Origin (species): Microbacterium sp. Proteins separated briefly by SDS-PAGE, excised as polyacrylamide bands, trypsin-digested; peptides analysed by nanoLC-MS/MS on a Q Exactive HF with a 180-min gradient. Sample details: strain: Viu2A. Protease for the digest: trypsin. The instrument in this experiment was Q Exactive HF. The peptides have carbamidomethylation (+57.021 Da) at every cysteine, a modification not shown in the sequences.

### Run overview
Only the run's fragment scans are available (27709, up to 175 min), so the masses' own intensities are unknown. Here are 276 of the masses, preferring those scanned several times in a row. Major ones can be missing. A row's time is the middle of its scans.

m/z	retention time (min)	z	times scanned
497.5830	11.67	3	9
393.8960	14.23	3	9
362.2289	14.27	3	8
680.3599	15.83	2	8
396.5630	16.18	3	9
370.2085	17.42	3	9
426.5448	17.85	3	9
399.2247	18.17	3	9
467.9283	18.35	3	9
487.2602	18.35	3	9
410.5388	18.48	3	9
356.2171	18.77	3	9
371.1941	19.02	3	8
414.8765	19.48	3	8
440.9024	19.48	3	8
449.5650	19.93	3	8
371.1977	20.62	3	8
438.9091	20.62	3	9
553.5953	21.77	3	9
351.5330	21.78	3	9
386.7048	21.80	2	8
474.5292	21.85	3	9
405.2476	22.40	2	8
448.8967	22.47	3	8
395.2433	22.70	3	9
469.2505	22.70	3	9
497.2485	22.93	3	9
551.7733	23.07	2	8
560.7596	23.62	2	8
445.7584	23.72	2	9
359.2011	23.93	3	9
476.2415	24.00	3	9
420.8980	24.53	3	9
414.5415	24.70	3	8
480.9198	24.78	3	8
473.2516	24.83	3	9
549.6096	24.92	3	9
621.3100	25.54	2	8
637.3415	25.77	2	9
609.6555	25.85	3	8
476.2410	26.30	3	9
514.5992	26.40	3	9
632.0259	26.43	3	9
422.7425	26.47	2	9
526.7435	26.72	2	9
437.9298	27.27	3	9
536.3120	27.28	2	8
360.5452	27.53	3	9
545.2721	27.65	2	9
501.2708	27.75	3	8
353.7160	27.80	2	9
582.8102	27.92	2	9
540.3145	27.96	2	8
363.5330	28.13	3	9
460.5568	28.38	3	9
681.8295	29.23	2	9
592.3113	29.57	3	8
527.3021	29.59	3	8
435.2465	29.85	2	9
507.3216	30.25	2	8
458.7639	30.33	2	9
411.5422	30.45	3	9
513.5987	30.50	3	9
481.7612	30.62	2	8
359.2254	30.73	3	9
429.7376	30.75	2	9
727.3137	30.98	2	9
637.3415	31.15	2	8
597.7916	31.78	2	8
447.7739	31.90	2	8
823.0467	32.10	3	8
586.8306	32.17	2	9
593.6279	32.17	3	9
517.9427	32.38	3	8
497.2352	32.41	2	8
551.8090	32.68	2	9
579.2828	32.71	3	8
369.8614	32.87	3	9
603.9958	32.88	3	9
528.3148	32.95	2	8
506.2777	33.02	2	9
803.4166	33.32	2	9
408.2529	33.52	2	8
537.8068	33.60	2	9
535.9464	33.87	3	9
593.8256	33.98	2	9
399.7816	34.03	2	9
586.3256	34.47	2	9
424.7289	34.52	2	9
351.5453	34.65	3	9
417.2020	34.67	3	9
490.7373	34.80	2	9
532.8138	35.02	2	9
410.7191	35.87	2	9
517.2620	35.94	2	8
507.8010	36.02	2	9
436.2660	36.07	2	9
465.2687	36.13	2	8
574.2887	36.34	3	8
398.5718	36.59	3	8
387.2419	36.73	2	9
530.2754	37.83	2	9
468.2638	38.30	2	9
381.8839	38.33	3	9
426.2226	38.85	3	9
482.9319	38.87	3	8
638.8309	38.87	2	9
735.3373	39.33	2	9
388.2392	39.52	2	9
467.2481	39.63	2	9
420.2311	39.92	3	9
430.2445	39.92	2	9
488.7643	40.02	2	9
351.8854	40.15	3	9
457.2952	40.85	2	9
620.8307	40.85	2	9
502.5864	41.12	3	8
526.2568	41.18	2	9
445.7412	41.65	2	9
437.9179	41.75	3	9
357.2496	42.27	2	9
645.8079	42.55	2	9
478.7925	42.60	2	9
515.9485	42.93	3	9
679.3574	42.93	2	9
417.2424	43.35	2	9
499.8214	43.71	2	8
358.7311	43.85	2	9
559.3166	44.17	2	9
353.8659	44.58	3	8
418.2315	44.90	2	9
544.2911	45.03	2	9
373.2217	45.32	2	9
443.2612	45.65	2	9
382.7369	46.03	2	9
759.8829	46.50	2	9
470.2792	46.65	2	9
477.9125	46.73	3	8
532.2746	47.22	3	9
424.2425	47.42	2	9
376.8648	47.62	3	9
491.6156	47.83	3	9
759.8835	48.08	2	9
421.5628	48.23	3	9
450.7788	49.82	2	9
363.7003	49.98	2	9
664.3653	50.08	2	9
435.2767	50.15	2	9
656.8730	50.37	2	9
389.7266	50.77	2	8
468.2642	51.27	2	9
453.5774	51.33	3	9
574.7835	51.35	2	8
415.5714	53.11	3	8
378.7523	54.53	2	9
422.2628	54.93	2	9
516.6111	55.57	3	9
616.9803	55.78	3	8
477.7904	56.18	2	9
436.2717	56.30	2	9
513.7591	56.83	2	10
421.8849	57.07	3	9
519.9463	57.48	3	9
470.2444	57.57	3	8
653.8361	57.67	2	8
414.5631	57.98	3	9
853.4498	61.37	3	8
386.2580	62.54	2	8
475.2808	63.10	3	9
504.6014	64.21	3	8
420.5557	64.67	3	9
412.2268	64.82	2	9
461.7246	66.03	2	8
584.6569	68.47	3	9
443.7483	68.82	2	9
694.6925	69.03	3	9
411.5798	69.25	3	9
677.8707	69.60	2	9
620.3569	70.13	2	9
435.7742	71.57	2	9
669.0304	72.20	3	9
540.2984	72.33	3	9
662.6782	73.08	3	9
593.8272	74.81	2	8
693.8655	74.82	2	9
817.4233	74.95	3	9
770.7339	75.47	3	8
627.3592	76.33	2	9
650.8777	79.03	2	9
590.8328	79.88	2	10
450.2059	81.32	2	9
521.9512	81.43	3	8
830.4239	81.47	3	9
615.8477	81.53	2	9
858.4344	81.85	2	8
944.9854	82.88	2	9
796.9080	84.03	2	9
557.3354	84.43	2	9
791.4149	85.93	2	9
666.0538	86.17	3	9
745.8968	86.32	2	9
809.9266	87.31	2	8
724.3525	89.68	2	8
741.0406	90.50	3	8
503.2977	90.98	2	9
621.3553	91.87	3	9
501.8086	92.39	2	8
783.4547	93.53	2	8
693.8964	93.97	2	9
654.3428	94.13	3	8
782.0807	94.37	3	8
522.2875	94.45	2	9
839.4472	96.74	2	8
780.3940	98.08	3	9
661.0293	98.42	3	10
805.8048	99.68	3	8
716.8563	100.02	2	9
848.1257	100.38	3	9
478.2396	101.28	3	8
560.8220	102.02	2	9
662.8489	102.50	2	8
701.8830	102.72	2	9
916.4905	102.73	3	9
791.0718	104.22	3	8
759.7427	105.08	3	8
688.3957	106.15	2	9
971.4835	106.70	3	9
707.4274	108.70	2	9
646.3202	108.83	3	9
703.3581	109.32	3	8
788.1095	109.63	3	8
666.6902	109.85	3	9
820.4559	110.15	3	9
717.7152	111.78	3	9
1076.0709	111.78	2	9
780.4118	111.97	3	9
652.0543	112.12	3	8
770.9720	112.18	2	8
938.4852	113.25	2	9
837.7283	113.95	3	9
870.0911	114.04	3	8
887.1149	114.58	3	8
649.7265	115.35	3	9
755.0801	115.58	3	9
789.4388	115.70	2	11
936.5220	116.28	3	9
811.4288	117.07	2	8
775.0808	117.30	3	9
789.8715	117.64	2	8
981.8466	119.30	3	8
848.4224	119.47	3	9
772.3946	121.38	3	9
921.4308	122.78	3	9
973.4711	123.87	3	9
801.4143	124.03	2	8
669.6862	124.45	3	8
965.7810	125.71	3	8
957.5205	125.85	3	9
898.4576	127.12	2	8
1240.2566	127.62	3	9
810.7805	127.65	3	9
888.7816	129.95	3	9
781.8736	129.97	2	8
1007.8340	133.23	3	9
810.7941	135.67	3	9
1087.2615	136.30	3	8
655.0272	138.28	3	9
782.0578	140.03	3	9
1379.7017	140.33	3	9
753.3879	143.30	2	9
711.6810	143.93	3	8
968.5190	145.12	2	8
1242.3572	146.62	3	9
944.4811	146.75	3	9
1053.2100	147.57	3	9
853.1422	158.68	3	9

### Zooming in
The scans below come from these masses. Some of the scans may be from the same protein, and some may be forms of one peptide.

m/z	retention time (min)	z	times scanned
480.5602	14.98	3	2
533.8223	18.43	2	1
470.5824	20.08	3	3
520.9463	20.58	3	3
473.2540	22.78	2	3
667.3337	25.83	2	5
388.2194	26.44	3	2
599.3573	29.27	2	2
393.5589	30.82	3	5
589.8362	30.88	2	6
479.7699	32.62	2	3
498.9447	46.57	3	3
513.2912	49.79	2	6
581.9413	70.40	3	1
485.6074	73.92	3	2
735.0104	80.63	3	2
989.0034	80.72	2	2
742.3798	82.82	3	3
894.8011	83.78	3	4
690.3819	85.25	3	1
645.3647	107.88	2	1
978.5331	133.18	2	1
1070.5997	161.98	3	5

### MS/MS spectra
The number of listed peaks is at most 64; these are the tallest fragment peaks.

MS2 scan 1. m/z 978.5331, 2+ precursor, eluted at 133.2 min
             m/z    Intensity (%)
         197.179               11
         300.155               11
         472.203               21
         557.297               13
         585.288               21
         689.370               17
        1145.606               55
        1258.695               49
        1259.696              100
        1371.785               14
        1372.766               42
Candidates, best first:
1. LGDDALILSQQLGAWISR, probability 0.90
Protein: Putative phenylacetic acid degradation protein PaaC/phenylacetate-CoA oxygenase, PaaI subunit (MLI01_12830, A0A4Y4B3R9, Microbacterium maritypicum)
Peak annotations:
| m/z | ion |
|---|---|
| 1145.606 | y(10) |
| 1258.695 | y(11) |
| 472.203 | b(5) |
| 585.288 | b(6) |
| 689.370 | y(6) |
| 1371.785 | y(12) |
| 557.297 | a(6) |
| 300.155 | internal DAL |

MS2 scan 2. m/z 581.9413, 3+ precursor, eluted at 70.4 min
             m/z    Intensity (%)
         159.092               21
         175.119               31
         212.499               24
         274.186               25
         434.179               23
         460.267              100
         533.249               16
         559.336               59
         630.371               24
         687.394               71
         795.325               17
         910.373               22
Candidates, best first:
1. EQGHVFDDEGAVWVR, probability 0.90
Protein: Arginine--tRNA ligase (argS, A0AAD3X4N5, Microbacterium maritypicum)
Peak annotations:
| m/z | ion |
|---|---|
| 460.267 | y(3) |
| 687.394 | y(6) |
| 559.336 | y(4) |
| 175.119 | y(1) |
| 274.186 | y(2) |
| 630.371 | y(5) |
| 434.179 | b(4)-H2O |
| 910.373 | b(8)-H2O |
| 159.092 | imm. W |
| 533.249 | b(5)-H2O |

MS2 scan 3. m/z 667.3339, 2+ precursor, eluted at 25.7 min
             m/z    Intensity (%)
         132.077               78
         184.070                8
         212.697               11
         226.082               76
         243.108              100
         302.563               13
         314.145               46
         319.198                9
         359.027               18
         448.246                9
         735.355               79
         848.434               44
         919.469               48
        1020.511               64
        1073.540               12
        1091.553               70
Candidates, best first:
1. NQATAIGTEEATK, probability 0.99
Protein: Type I restriction enzyme HsdR N-terminal domain-containing protein (PWF71_01115, A0AAJ5VBS8, Microbacterium maritypicum)
Peak annotations:
| m/z | ion |
|---|---|
| 243.108 | b(2) |
| 735.355 | y(7) |
| 226.082 | b(2)-NH3 |
| 1091.553 | y(11) |
| 1020.511 | y(10) |
| 919.469 | y(9) |
| 314.145 | b(3) |
| 848.434 | y(8) |
| 1073.540 | y(11)-H2O |
| 448.246 | y(4) |
| 319.198 | y(3) |

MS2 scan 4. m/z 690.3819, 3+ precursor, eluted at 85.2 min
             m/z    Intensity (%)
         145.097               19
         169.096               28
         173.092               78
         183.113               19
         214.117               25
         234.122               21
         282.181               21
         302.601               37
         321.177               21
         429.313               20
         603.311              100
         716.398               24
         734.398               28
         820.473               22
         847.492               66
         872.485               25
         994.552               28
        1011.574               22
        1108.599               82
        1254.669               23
Candidates, best first:
1. LSDVRVEVLGEGVLPETTR, probability 0.90
Protein: Ribosomal RNA small subunit methyltransferase G (rsmG, A0AAD3ZXN4, Microbacterium maritypicum)
Peak annotations:
| m/z | ion |
|---|---|
| 603.311 | y(5) |
| 994.552 | b(9)-NH3 |
| 872.485 | y(8) |
| 716.398 | y(6) |
| 1254.669 | b(12) |
| 1011.574 | b(9) |
| 183.113 | b(2)-H2O |

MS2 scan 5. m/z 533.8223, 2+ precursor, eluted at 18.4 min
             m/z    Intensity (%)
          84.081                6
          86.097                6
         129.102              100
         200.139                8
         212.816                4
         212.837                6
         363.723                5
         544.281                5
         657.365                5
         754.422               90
Candidates, best first:
1. LAKPLGTNPR, probability 0.90
Protein: Arginine--tRNA ligase (argS, A0AAD3X4N5, Microbacterium maritypicum)
Peak annotations:
| m/z | ion |
|---|---|
| 754.422 | y(7) |
| 200.139 | internal AK |
| 84.081 | imm. K-NH3 |
| 86.097 | imm. L/I |
| 544.281 | y(5) |
| 657.365 | y(6) |

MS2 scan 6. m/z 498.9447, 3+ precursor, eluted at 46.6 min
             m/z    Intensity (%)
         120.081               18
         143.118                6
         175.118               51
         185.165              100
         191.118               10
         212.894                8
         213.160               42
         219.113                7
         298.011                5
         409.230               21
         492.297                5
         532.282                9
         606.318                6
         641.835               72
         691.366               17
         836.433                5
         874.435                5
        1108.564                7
Candidates, best first:
1. IVAFAAEVREPHR, probability 0.90
Protein: Arginine--tRNA ligase (argS, A0AAD3X4N5, Microbacterium maritypicum)
Peak annotations:
| m/z | ion |
|---|---|
| 185.165 | a(2) |
| 641.835 | y(11)^2+ |
| 175.118 | y(1) |
| 213.160 | b(2) |
| 409.230 | y(3) |
| 120.081 | imm. F |
| 691.366 | y(12)^2+ |
| 191.118 | internal AF-CO |
| 219.113 | internal AF |
| 606.318 | y(10)^2+ |

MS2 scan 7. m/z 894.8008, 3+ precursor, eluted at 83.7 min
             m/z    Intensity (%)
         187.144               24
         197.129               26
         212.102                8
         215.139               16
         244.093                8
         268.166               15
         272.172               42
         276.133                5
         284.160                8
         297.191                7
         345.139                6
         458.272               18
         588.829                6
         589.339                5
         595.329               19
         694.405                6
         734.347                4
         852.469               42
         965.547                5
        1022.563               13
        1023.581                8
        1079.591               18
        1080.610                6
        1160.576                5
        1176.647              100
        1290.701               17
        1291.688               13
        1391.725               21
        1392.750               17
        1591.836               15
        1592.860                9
Candidates, best first:
1. LTAGDFQGTTVSLTNPGGIGTVHSVPR, probability 0.99
Protein: Multifunctional oxoglutarate decarboxylase/oxoglutarate dehydrogenase thiamine pyrophosphate-binding subunit/dihydrolipoyllysine-residue succinyltransferase subunit (F6W70_06085, A0AAD3ZZE2, Microbacterium maritypicum)
Peak annotations:
| m/z | ion |
|---|---|
| 1176.647 | y(12) |
| 852.469 | y(8) |
| 272.172 | y(2) |
| 197.129 | b(2)-H2O |
| 187.144 | a(2) |
| 1391.725 | y(14) |
| 595.329 | y(5) |
| 458.272 | y(4) |
| 1079.591 | y(11) |
| 1290.701 | y(13) |
| 215.139 | b(2) |
| 1591.836 | y(16) |
| 268.166 | b(3)-H2O |
| 1022.563 | y(10) |
| 284.160 | internal SVP |
| 212.102 | internal NP |
| 244.093 | internal AGD |
| 588.829 | y(12)^2+ |
| 345.139 | internal TAGD |
| 694.405 | y(6) |
| 276.133 | internal FQ |
| 965.547 | y(9) |
| 1160.576 | b(12)-H2O |

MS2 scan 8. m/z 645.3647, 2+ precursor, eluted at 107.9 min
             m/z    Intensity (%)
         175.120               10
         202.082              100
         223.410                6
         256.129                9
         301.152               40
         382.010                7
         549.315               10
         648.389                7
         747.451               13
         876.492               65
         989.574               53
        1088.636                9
Candidates, best first:
1. SNVIEVVNLFR, probability 0.90
2. SNVLEVVNLFR, probability 0.05
Protein: Acetolactate synthase small subunit (ilvN, A0ACD4B1K7, Microbacterium maritypicum)
Peak annotations for the leading candidate:
| m/z | ion |
|---|---|
| 202.082 | b(2) |
| 876.492 | y(7) |
| 989.574 | y(8) |
| 301.152 | b(3) |
| 747.451 | y(6) |
| 175.120 | y(1) |
| 549.315 | y(4) |
| 1088.636 | y(9) |
| 648.389 | y(5) |

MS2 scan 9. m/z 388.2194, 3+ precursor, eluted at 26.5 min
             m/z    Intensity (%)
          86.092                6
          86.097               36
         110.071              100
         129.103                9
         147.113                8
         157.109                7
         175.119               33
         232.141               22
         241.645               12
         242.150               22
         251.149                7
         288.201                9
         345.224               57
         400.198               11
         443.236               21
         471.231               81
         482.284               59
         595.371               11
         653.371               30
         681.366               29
Candidates, best first:
1. RGEGAPLHIGR, probability 0.99
Protein: Uncharacterized protein (F6W70_14360, A0AAD3ZY39, Microbacterium maritypicum)
Peak annotations:
| m/z | ion |
|---|---|
| 110.071 | imm. H |
| 471.231 | b(5) |
| 482.284 | y(4) |
| 345.224 | y(3) |
| 86.097 | imm. L/I |
| 175.119 | y(1) |
| 653.371 | a(7) |
| 681.366 | b(7) |
| 232.141 | y(2) |
| 443.236 | a(5) |
| 241.645 | y(4)^2+ |
| 400.198 | b(4) |
| 595.371 | y(5) |
| 157.109 | y(1)-H2O |
| 251.149 | internal LH |

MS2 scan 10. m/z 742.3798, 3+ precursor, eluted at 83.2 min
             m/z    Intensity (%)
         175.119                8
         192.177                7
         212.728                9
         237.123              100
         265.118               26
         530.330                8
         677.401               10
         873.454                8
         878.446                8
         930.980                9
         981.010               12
Candidates, best first:
1. TYTNGFTEDERLVVGSAPLR, probability 0.60
Protein: Uncharacterized protein (F6W70_14360, A0AAD3ZY39, Microbacterium maritypicum), if the peptide is right
Peak annotations:
| m/z | ion |
|---|---|
| 237.123 | a(2) |
| 265.118 | b(2) |
| 981.010 | y(18)^2+ |
| 175.119 | y(1) |
| 873.454 | y(16)^2+ |

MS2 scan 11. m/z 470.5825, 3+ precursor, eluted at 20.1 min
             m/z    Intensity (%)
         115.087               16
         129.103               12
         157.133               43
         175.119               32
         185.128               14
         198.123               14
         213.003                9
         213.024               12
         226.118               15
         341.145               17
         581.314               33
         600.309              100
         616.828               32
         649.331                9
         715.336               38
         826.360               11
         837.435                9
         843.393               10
Candidates, best first:
1. LAALATPGDDPAARA, probability 0.60
Protein: DUF402 domain-containing protein (DC432_15150, A0A2T7VWZ3, Microbacterium testaceum), if the peptide is right
Peak annotations:
| m/z | ion |
|---|---|
| 600.309 | y(6) |
| 157.133 | a(2) |
| 715.336 | y(7) |
| 185.128 | b(2) |

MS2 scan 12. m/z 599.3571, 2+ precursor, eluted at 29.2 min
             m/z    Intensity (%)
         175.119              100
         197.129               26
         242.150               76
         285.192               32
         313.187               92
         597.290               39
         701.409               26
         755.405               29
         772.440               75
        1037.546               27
Candidates, best first:
1. LGAAIAATTPRR, probability 0.90
Protein: Glucose-6-phosphate isomerase (pgi, A0A4Y4BCR0, Microbacterium maritypicum)
Peak annotations:
| m/z | ion |
|---|---|
| 175.119 | y(1) |
| 313.187 | b(4) |
| 242.150 | b(3) |
| 772.440 | y(7) |
| 285.192 | a(4) |
| 701.409 | y(6) |

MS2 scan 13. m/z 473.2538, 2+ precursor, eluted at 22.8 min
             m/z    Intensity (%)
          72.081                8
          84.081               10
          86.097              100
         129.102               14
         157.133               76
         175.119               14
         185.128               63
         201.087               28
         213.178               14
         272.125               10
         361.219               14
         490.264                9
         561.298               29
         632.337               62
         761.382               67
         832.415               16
Candidates, best first:
1. LAEAAESVR, probability 0.99
Protein: Shikimate dehydrogenase (NMQ05_16025, A0ACD4B4L0, Microbacterium maritypicum)
Peak annotations:
| m/z | ion |
|---|---|
| 86.097 | imm. L/I |
| 157.133 | a(2) |
| 761.382 | y(7) |
| 185.128 | b(2) |
| 632.337 | y(6) |
| 561.298 | y(5) |
| 201.087 | internal AE |
| 832.415 | y(8) |
| 175.119 | y(1) |
| 361.219 | y(3) |
| 272.125 | internal AEA |
| 490.264 | y(4) |
| 72.081 | imm. V |

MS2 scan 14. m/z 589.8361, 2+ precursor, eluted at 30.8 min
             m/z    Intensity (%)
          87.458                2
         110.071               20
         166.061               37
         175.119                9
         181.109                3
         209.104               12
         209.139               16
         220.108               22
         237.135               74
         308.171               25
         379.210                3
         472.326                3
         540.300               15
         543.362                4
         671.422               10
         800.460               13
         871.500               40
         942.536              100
Candidates, best first:
1. VHAAEQAALIR, probability 0.99
Protein: Multifunctional oxoglutarate decarboxylase/oxoglutarate dehydrogenase thiamine pyrophosphate-binding subunit/dihydrolipoyllysine-residue succinyltransferase subunit (F6W70_06085, A0AAD3ZZE2, Microbacterium maritypicum)
Peak annotations:
| m/z | ion |
|---|---|
| 942.536 | y(9) |
| 237.135 | b(2) |
| 871.500 | y(8) |
| 308.171 | b(3) |
| 110.071 | imm. H |
| 209.139 | a(2) |
| 540.300 | y(10)^2+ |
| 800.460 | y(7) |
| 209.104 | internal HA |
| 671.422 | y(6) |
| 175.119 | y(1) |
| 543.362 | y(5) |
| 379.210 | b(4) |
| 472.326 | y(4) |
| 181.109 | internal HA-CO |

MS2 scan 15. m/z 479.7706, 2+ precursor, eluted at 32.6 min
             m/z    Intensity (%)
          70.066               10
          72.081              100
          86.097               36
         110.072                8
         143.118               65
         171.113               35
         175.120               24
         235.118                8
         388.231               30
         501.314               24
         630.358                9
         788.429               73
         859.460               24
Candidates, best first:
1. VAGTELGGVR, probability 0.99
Protein: Nicotinate phosphoribosyltransferase (MLI01_11820, A0A4Y4B7V3, Microbacterium maritypicum)
Peak annotations:
| m/z | ion |
|---|---|
| 72.081 | imm. V |
| 788.429 | y(8) |
| 143.118 | a(2) |
| 86.097 | imm. L/I |
| 171.113 | b(2) |
| 388.231 | y(4) |
| 859.460 | y(9) |
| 175.120 | y(1) |
| 501.314 | y(5) |
| 630.358 | y(6) |

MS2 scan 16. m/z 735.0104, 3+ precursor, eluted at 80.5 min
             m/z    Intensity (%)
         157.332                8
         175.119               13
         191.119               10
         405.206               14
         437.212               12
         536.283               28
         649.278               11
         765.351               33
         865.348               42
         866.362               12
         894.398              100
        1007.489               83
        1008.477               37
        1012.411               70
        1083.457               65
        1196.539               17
Candidates, best first:
1. HAEVVNDEIIAFESEDTER, probability 0.99
Protein: DNA gyrase subunit B (gyrB, A0A4Y4B511, Microbacterium maritypicum)
Peak annotations:
| m/z | ion |
|---|---|
| 894.398 | b(8) |
| 1007.489 | b(9) |
| 1012.411 | y(8) |
| 1083.457 | y(9) |
| 865.348 | y(7) |
| 765.351 | b(7) |
| 536.283 | b(5) |
| 1196.539 | y(10) |
| 405.206 | y(3) |
| 175.119 | y(1) |
| 437.212 | b(4) |
| 649.278 | y(5) |

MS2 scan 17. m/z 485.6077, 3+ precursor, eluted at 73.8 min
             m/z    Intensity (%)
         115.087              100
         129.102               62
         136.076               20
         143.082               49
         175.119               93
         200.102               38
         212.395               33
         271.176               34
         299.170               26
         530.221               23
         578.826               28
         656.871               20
Candidates, best first:
1. AAGVLGAIGAIDRDR, probability 0.90
Protein: anthranilate synthase (PWF71_09905, A0AAJ5SHN7, Microbacterium maritypicum)
Peak annotations:
| m/z | ion |
|---|---|
| 115.087 | a(2) |
| 175.119 | y(1) |
| 143.082 | b(2) |
| 200.102 | b(3) |
| 271.176 | a(4) |
| 578.826 | y(11)^2+ |
| 299.170 | b(4) |
| 656.871 | y(13)^2+ |

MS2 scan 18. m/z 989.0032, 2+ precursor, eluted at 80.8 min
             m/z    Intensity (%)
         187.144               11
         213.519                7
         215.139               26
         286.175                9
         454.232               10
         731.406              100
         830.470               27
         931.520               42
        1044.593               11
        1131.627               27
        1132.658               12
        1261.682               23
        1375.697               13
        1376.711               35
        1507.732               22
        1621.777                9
Candidates, best first:
1. TLAANMDESLTVPTATSVR, probability 0.90
Protein: Multifunctional oxoglutarate decarboxylase/oxoglutarate dehydrogenase thiamine pyrophosphate-binding subunit/dihydrolipoyllysine-residue succinyltransferase subunit (F6W70_06085, A0AAD3ZZE2, Microbacterium maritypicum)
Peak annotations:
| m/z | ion |
|---|---|
| 731.406 | y(7) |
| 931.520 | y(9) |
| 1131.627 | y(11) |
| 830.470 | y(8) |
| 215.139 | b(2) |
| 1375.697 | y(13) |
| 187.144 | a(2) |
| 1044.593 | y(10) |
| 454.232 | b(5)-NH3 |
| 286.175 | b(3) |

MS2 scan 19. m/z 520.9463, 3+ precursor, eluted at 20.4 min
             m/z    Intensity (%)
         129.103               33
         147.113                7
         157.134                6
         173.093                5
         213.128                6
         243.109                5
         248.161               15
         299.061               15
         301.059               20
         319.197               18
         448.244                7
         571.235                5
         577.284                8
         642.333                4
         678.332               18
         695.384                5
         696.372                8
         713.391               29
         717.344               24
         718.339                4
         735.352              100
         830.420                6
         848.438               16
Relative to scan 3, this peptide measures about 227.16 Da heavier. Recurring here: scan 3's y(3), y(4), y(7) and y(8).
Candidates, best first:
1. VKNQATAIGTEEATK, probability 0.99
Protein: Type I restriction enzyme HsdR N-terminal domain-containing protein (PWF71_01115, A0AAJ5VBS8, Microbacterium maritypicum)
Peak annotations:
| m/z | ion |
|---|---|
| 735.352 | y(7) |
| 129.103 | y(1)-H2O |
| 713.391 | b(7) |
| 717.344 | y(7)-H2O |
| 678.332 | y(6) |
| 319.197 | y(3) |
| 848.438 | y(8) |
| 248.161 | y(2) |
| 577.284 | y(5) |
| 696.372 | b(7)-NH3 |
| 147.113 | y(1) |
| 448.244 | y(4) |
| 830.420 | y(8)-H2O |
| 173.093 | internal AT |
| 695.384 | b(7)-H2O |
| 243.109 | internal NQ |

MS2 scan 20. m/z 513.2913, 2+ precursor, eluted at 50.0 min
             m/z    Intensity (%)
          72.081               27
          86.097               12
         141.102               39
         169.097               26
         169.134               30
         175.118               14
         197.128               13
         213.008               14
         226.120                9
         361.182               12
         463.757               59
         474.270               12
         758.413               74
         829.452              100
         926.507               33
Candidates, best first:
1. VPAGNLLGER, probability 0.99
Protein: Acyl-CoA dehydrogenase family protein (NMQ05_09255, A0ACD4B1F0, Microbacterium maritypicum)
Peak annotations:
| m/z | ion |
|---|---|
| 829.452 | y(8) |
| 758.413 | y(7) |
| 463.757 | y(9)^2+ |
| 141.102 | internal PA-CO |
| 926.507 | y(9) |
| 169.134 | a(2) |
| 72.081 | imm. V |
| 169.097 | internal PA |
| 175.118 | y(1) |
| 197.128 | b(2) |
| 474.270 | y(4) |
| 361.182 | y(3) |
| 86.097 | imm. L/I |
| 226.120 | internal PAG |

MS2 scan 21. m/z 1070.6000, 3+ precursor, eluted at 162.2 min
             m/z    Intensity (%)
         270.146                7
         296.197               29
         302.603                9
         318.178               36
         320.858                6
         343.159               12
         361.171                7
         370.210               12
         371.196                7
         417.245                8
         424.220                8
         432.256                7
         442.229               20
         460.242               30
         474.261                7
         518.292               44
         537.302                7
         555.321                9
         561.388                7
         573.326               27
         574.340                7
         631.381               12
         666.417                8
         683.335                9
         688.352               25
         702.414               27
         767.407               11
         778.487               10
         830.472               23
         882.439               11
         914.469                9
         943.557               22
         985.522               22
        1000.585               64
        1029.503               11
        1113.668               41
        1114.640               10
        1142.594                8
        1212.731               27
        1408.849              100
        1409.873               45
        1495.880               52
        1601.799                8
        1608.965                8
Candidates, best first: no confident match

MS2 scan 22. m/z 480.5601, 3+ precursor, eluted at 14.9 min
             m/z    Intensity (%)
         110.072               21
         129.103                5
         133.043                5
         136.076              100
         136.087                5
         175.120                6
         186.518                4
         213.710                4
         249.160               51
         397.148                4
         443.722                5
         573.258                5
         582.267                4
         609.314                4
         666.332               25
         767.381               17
Candidates, best first:
1. YLDSGHTGPEHAR, probability 0.90
Protein: Divalent metal cation transporter (PWF71_02220, A0AAJ5VC38, Microbacterium maritypicum)
Peak annotations:
| m/z | ion |
|---|---|
| 136.076 | imm. Y |
| 249.160 | a(2) |
| 666.332 | y(6) |
| 110.072 | imm. H |
| 767.381 | y(7) |
| 175.120 | y(1) |
| 443.722 | y(8)-H2O^2+ |
| 573.258 | y(11)-H2O^2+ |
| 609.314 | y(5) |
| 582.267 | y(11)^2+ |
| 397.148 | internal DSGH |

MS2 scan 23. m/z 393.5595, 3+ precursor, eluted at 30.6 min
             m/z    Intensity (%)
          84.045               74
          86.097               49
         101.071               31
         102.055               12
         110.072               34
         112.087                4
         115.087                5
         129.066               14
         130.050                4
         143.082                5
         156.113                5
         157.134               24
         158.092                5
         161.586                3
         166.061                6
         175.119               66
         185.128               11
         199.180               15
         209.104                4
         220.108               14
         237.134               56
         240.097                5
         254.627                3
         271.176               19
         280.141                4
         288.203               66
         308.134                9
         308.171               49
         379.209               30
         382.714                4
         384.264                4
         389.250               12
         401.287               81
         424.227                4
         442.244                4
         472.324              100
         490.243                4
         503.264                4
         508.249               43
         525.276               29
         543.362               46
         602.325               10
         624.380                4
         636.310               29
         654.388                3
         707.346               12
The same neutral mass as scan 14, at another charge and at about the same time. Recurring here: that scan's b(2), b(3), b(4), y(1), y(4) and y(5).
Candidates, best first:
1. VHAAEQAALIR, probability 0.99
Protein: Multifunctional oxoglutarate decarboxylase/oxoglutarate dehydrogenase thiamine pyrophosphate-binding subunit/dihydrolipoyllysine-residue succinyltransferase subunit (F6W70_06085, A0AAD3ZZE2, Microbacterium maritypicum)
Peak annotations:
| m/z | ion |
|---|---|
| 472.324 | y(4) |
| 401.287 | y(3) |
| 84.045 | imm. E-H2O |
| 175.119 | y(1) |
| 288.203 | y(2) |
| 237.134 | b(2) |
| 308.171 | b(3) |
| 86.097 | imm. L/I |
| 543.362 | y(5) |
| 508.249 | b(5) |
| 110.072 | imm. H |
| 101.071 | imm. Q |
| 379.209 | b(4) |
| 636.310 | b(6) |
| 157.134 | internal AL-CO |
| 271.176 | y(2)-NH3 |
| 707.346 | b(7) |
| 102.055 | imm. E |
| 185.128 | internal AL |
| 158.092 | y(1)-NH3 |
| 143.082 | internal AA |
| 115.087 | internal AA-CO |
| 209.104 | internal HA |
| 280.141 | internal HAA |
| 490.243 | b(5)-H2O |
| 384.264 | y(3)-NH3 |
| 112.087 | imm. R-NH3 |
| 254.627 | b(5)^2+ |
| 654.388 | y(6)-NH3 |

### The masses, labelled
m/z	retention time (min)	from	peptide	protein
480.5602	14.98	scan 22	YLDSGHTGPEHAR	Divalent metal cation transporter (A0AAJ5VC38)
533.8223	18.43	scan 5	LAKPLGTNPR	argS
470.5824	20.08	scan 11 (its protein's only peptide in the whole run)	LAALATPGDDPAARA (uncertain)	DUF402 domain-containing protein (A0A2T7VWZ3), if the peptide is right (rests on one peptide)
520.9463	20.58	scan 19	VKNQATAIGTEEATK	Type I restriction enzyme HsdR N-terminal domain-containing protein (A0AAJ5VBS8)
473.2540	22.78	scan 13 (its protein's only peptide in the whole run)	LAEAAESVR	Shikimate dehydrogenase (A0ACD4B4L0) (rests on one peptide)
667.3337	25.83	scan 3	NQATAIGTEEATK	Type I restriction enzyme HsdR N-terminal domain-containing protein (A0AAJ5VBS8)
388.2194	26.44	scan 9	RGEGAPLHIGR	Uncharacterized protein (A0AAD3ZY39)
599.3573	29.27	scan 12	LGAAIAATTPRR	pgi
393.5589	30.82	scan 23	VHAAEQAALIR	Multifunctional oxoglutarate decarboxylase/oxoglutarate dehydrogenase thiamine pyrophosphate-binding subunit/dihydrolipoyllysine-residue succinyltransferase subunit (A0AAD3ZZE2)
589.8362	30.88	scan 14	VHAAEQAALIR	Multifunctional oxoglutarate decarboxylase/oxoglutarate dehydrogenase thiamine pyrophosphate-binding subunit/dihydrolipoyllysine-residue succinyltransferase subunit (A0AAD3ZZE2)
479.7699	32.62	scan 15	VAGTELGGVR	Nicotinate phosphoribosyltransferase (A0A4Y4B7V3)
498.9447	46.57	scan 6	IVAFAAEVREPHR	argS
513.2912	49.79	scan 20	VPAGNLLGER	Acyl-CoA dehydrogenase family protein (A0ACD4B1F0)
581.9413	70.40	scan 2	EQGHVFDDEGAVWVR	argS
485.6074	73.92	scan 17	AAGVLGAIGAIDRDR	anthranilate synthase (A0AAJ5SHN7)
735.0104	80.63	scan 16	HAEVVNDEIIAFESEDTER	gyrB
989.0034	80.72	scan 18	TLAANMDESLTVPTATSVR	Multifunctional oxoglutarate decarboxylase/oxoglutarate dehydrogenase thiamine pyrophosphate-binding subunit/dihydrolipoyllysine-residue succinyltransferase subunit (A0AAD3ZZE2)
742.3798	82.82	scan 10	TYTNGFTEDERLVVGSAPLR (uncertain)	Uncharacterized protein (A0AAD3ZY39), if the peptide is right
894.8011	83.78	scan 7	LTAGDFQGTTVSLTNPGGIGTVHSVPR	Multifunctional oxoglutarate decarboxylase/oxoglutarate dehydrogenase thiamine pyrophosphate-binding subunit/dihydrolipoyllysine-residue succinyltransferase subunit (A0AAD3ZZE2)
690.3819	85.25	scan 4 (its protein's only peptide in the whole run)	LSDVRVEVLGEGVLPETTR	rsmG (rests on one peptide)
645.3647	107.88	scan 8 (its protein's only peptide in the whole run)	SNVIEVVNLFR	ilvN (rests on one peptide)
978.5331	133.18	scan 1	LGDDALILSQQLGAWISR	Putative phenylacetic acid degradation protein PaaC/phenylacetate-CoA oxygenase, PaaI subunit (A0A4Y4B3R9)
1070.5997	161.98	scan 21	unknown	-

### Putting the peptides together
- Scans 2, 5 and 6: 3 peptides of Arginine--tRNA ligase (argS, A0AAD3X4N5, Microbacterium maritypicum). These scans cover residues 55-64, 280-294 and 480-492 of its 554 residues.
- Scans 3 and 19: 2 peptides of Type I restriction enzyme HsdR N-terminal domain-containing protein (PWF71_01115, A0AAJ5VBS8, Microbacterium maritypicum). These scans cover residues 14-28 of its 361 residues.
- Scans 7, 14, 18 and 23: 3 peptides of Multifunctional oxoglutarate decarboxylase/oxoglutarate dehydrogenase thiamine pyrophosphate-binding subunit/dihydrolipoyllysine-residue succinyltransferase subunit (F6W70_06085, A0AAD3ZZE2, Microbacterium maritypicum). These scans cover residues 128-146, 260-286 and 1212-1222 of its 1228 residues.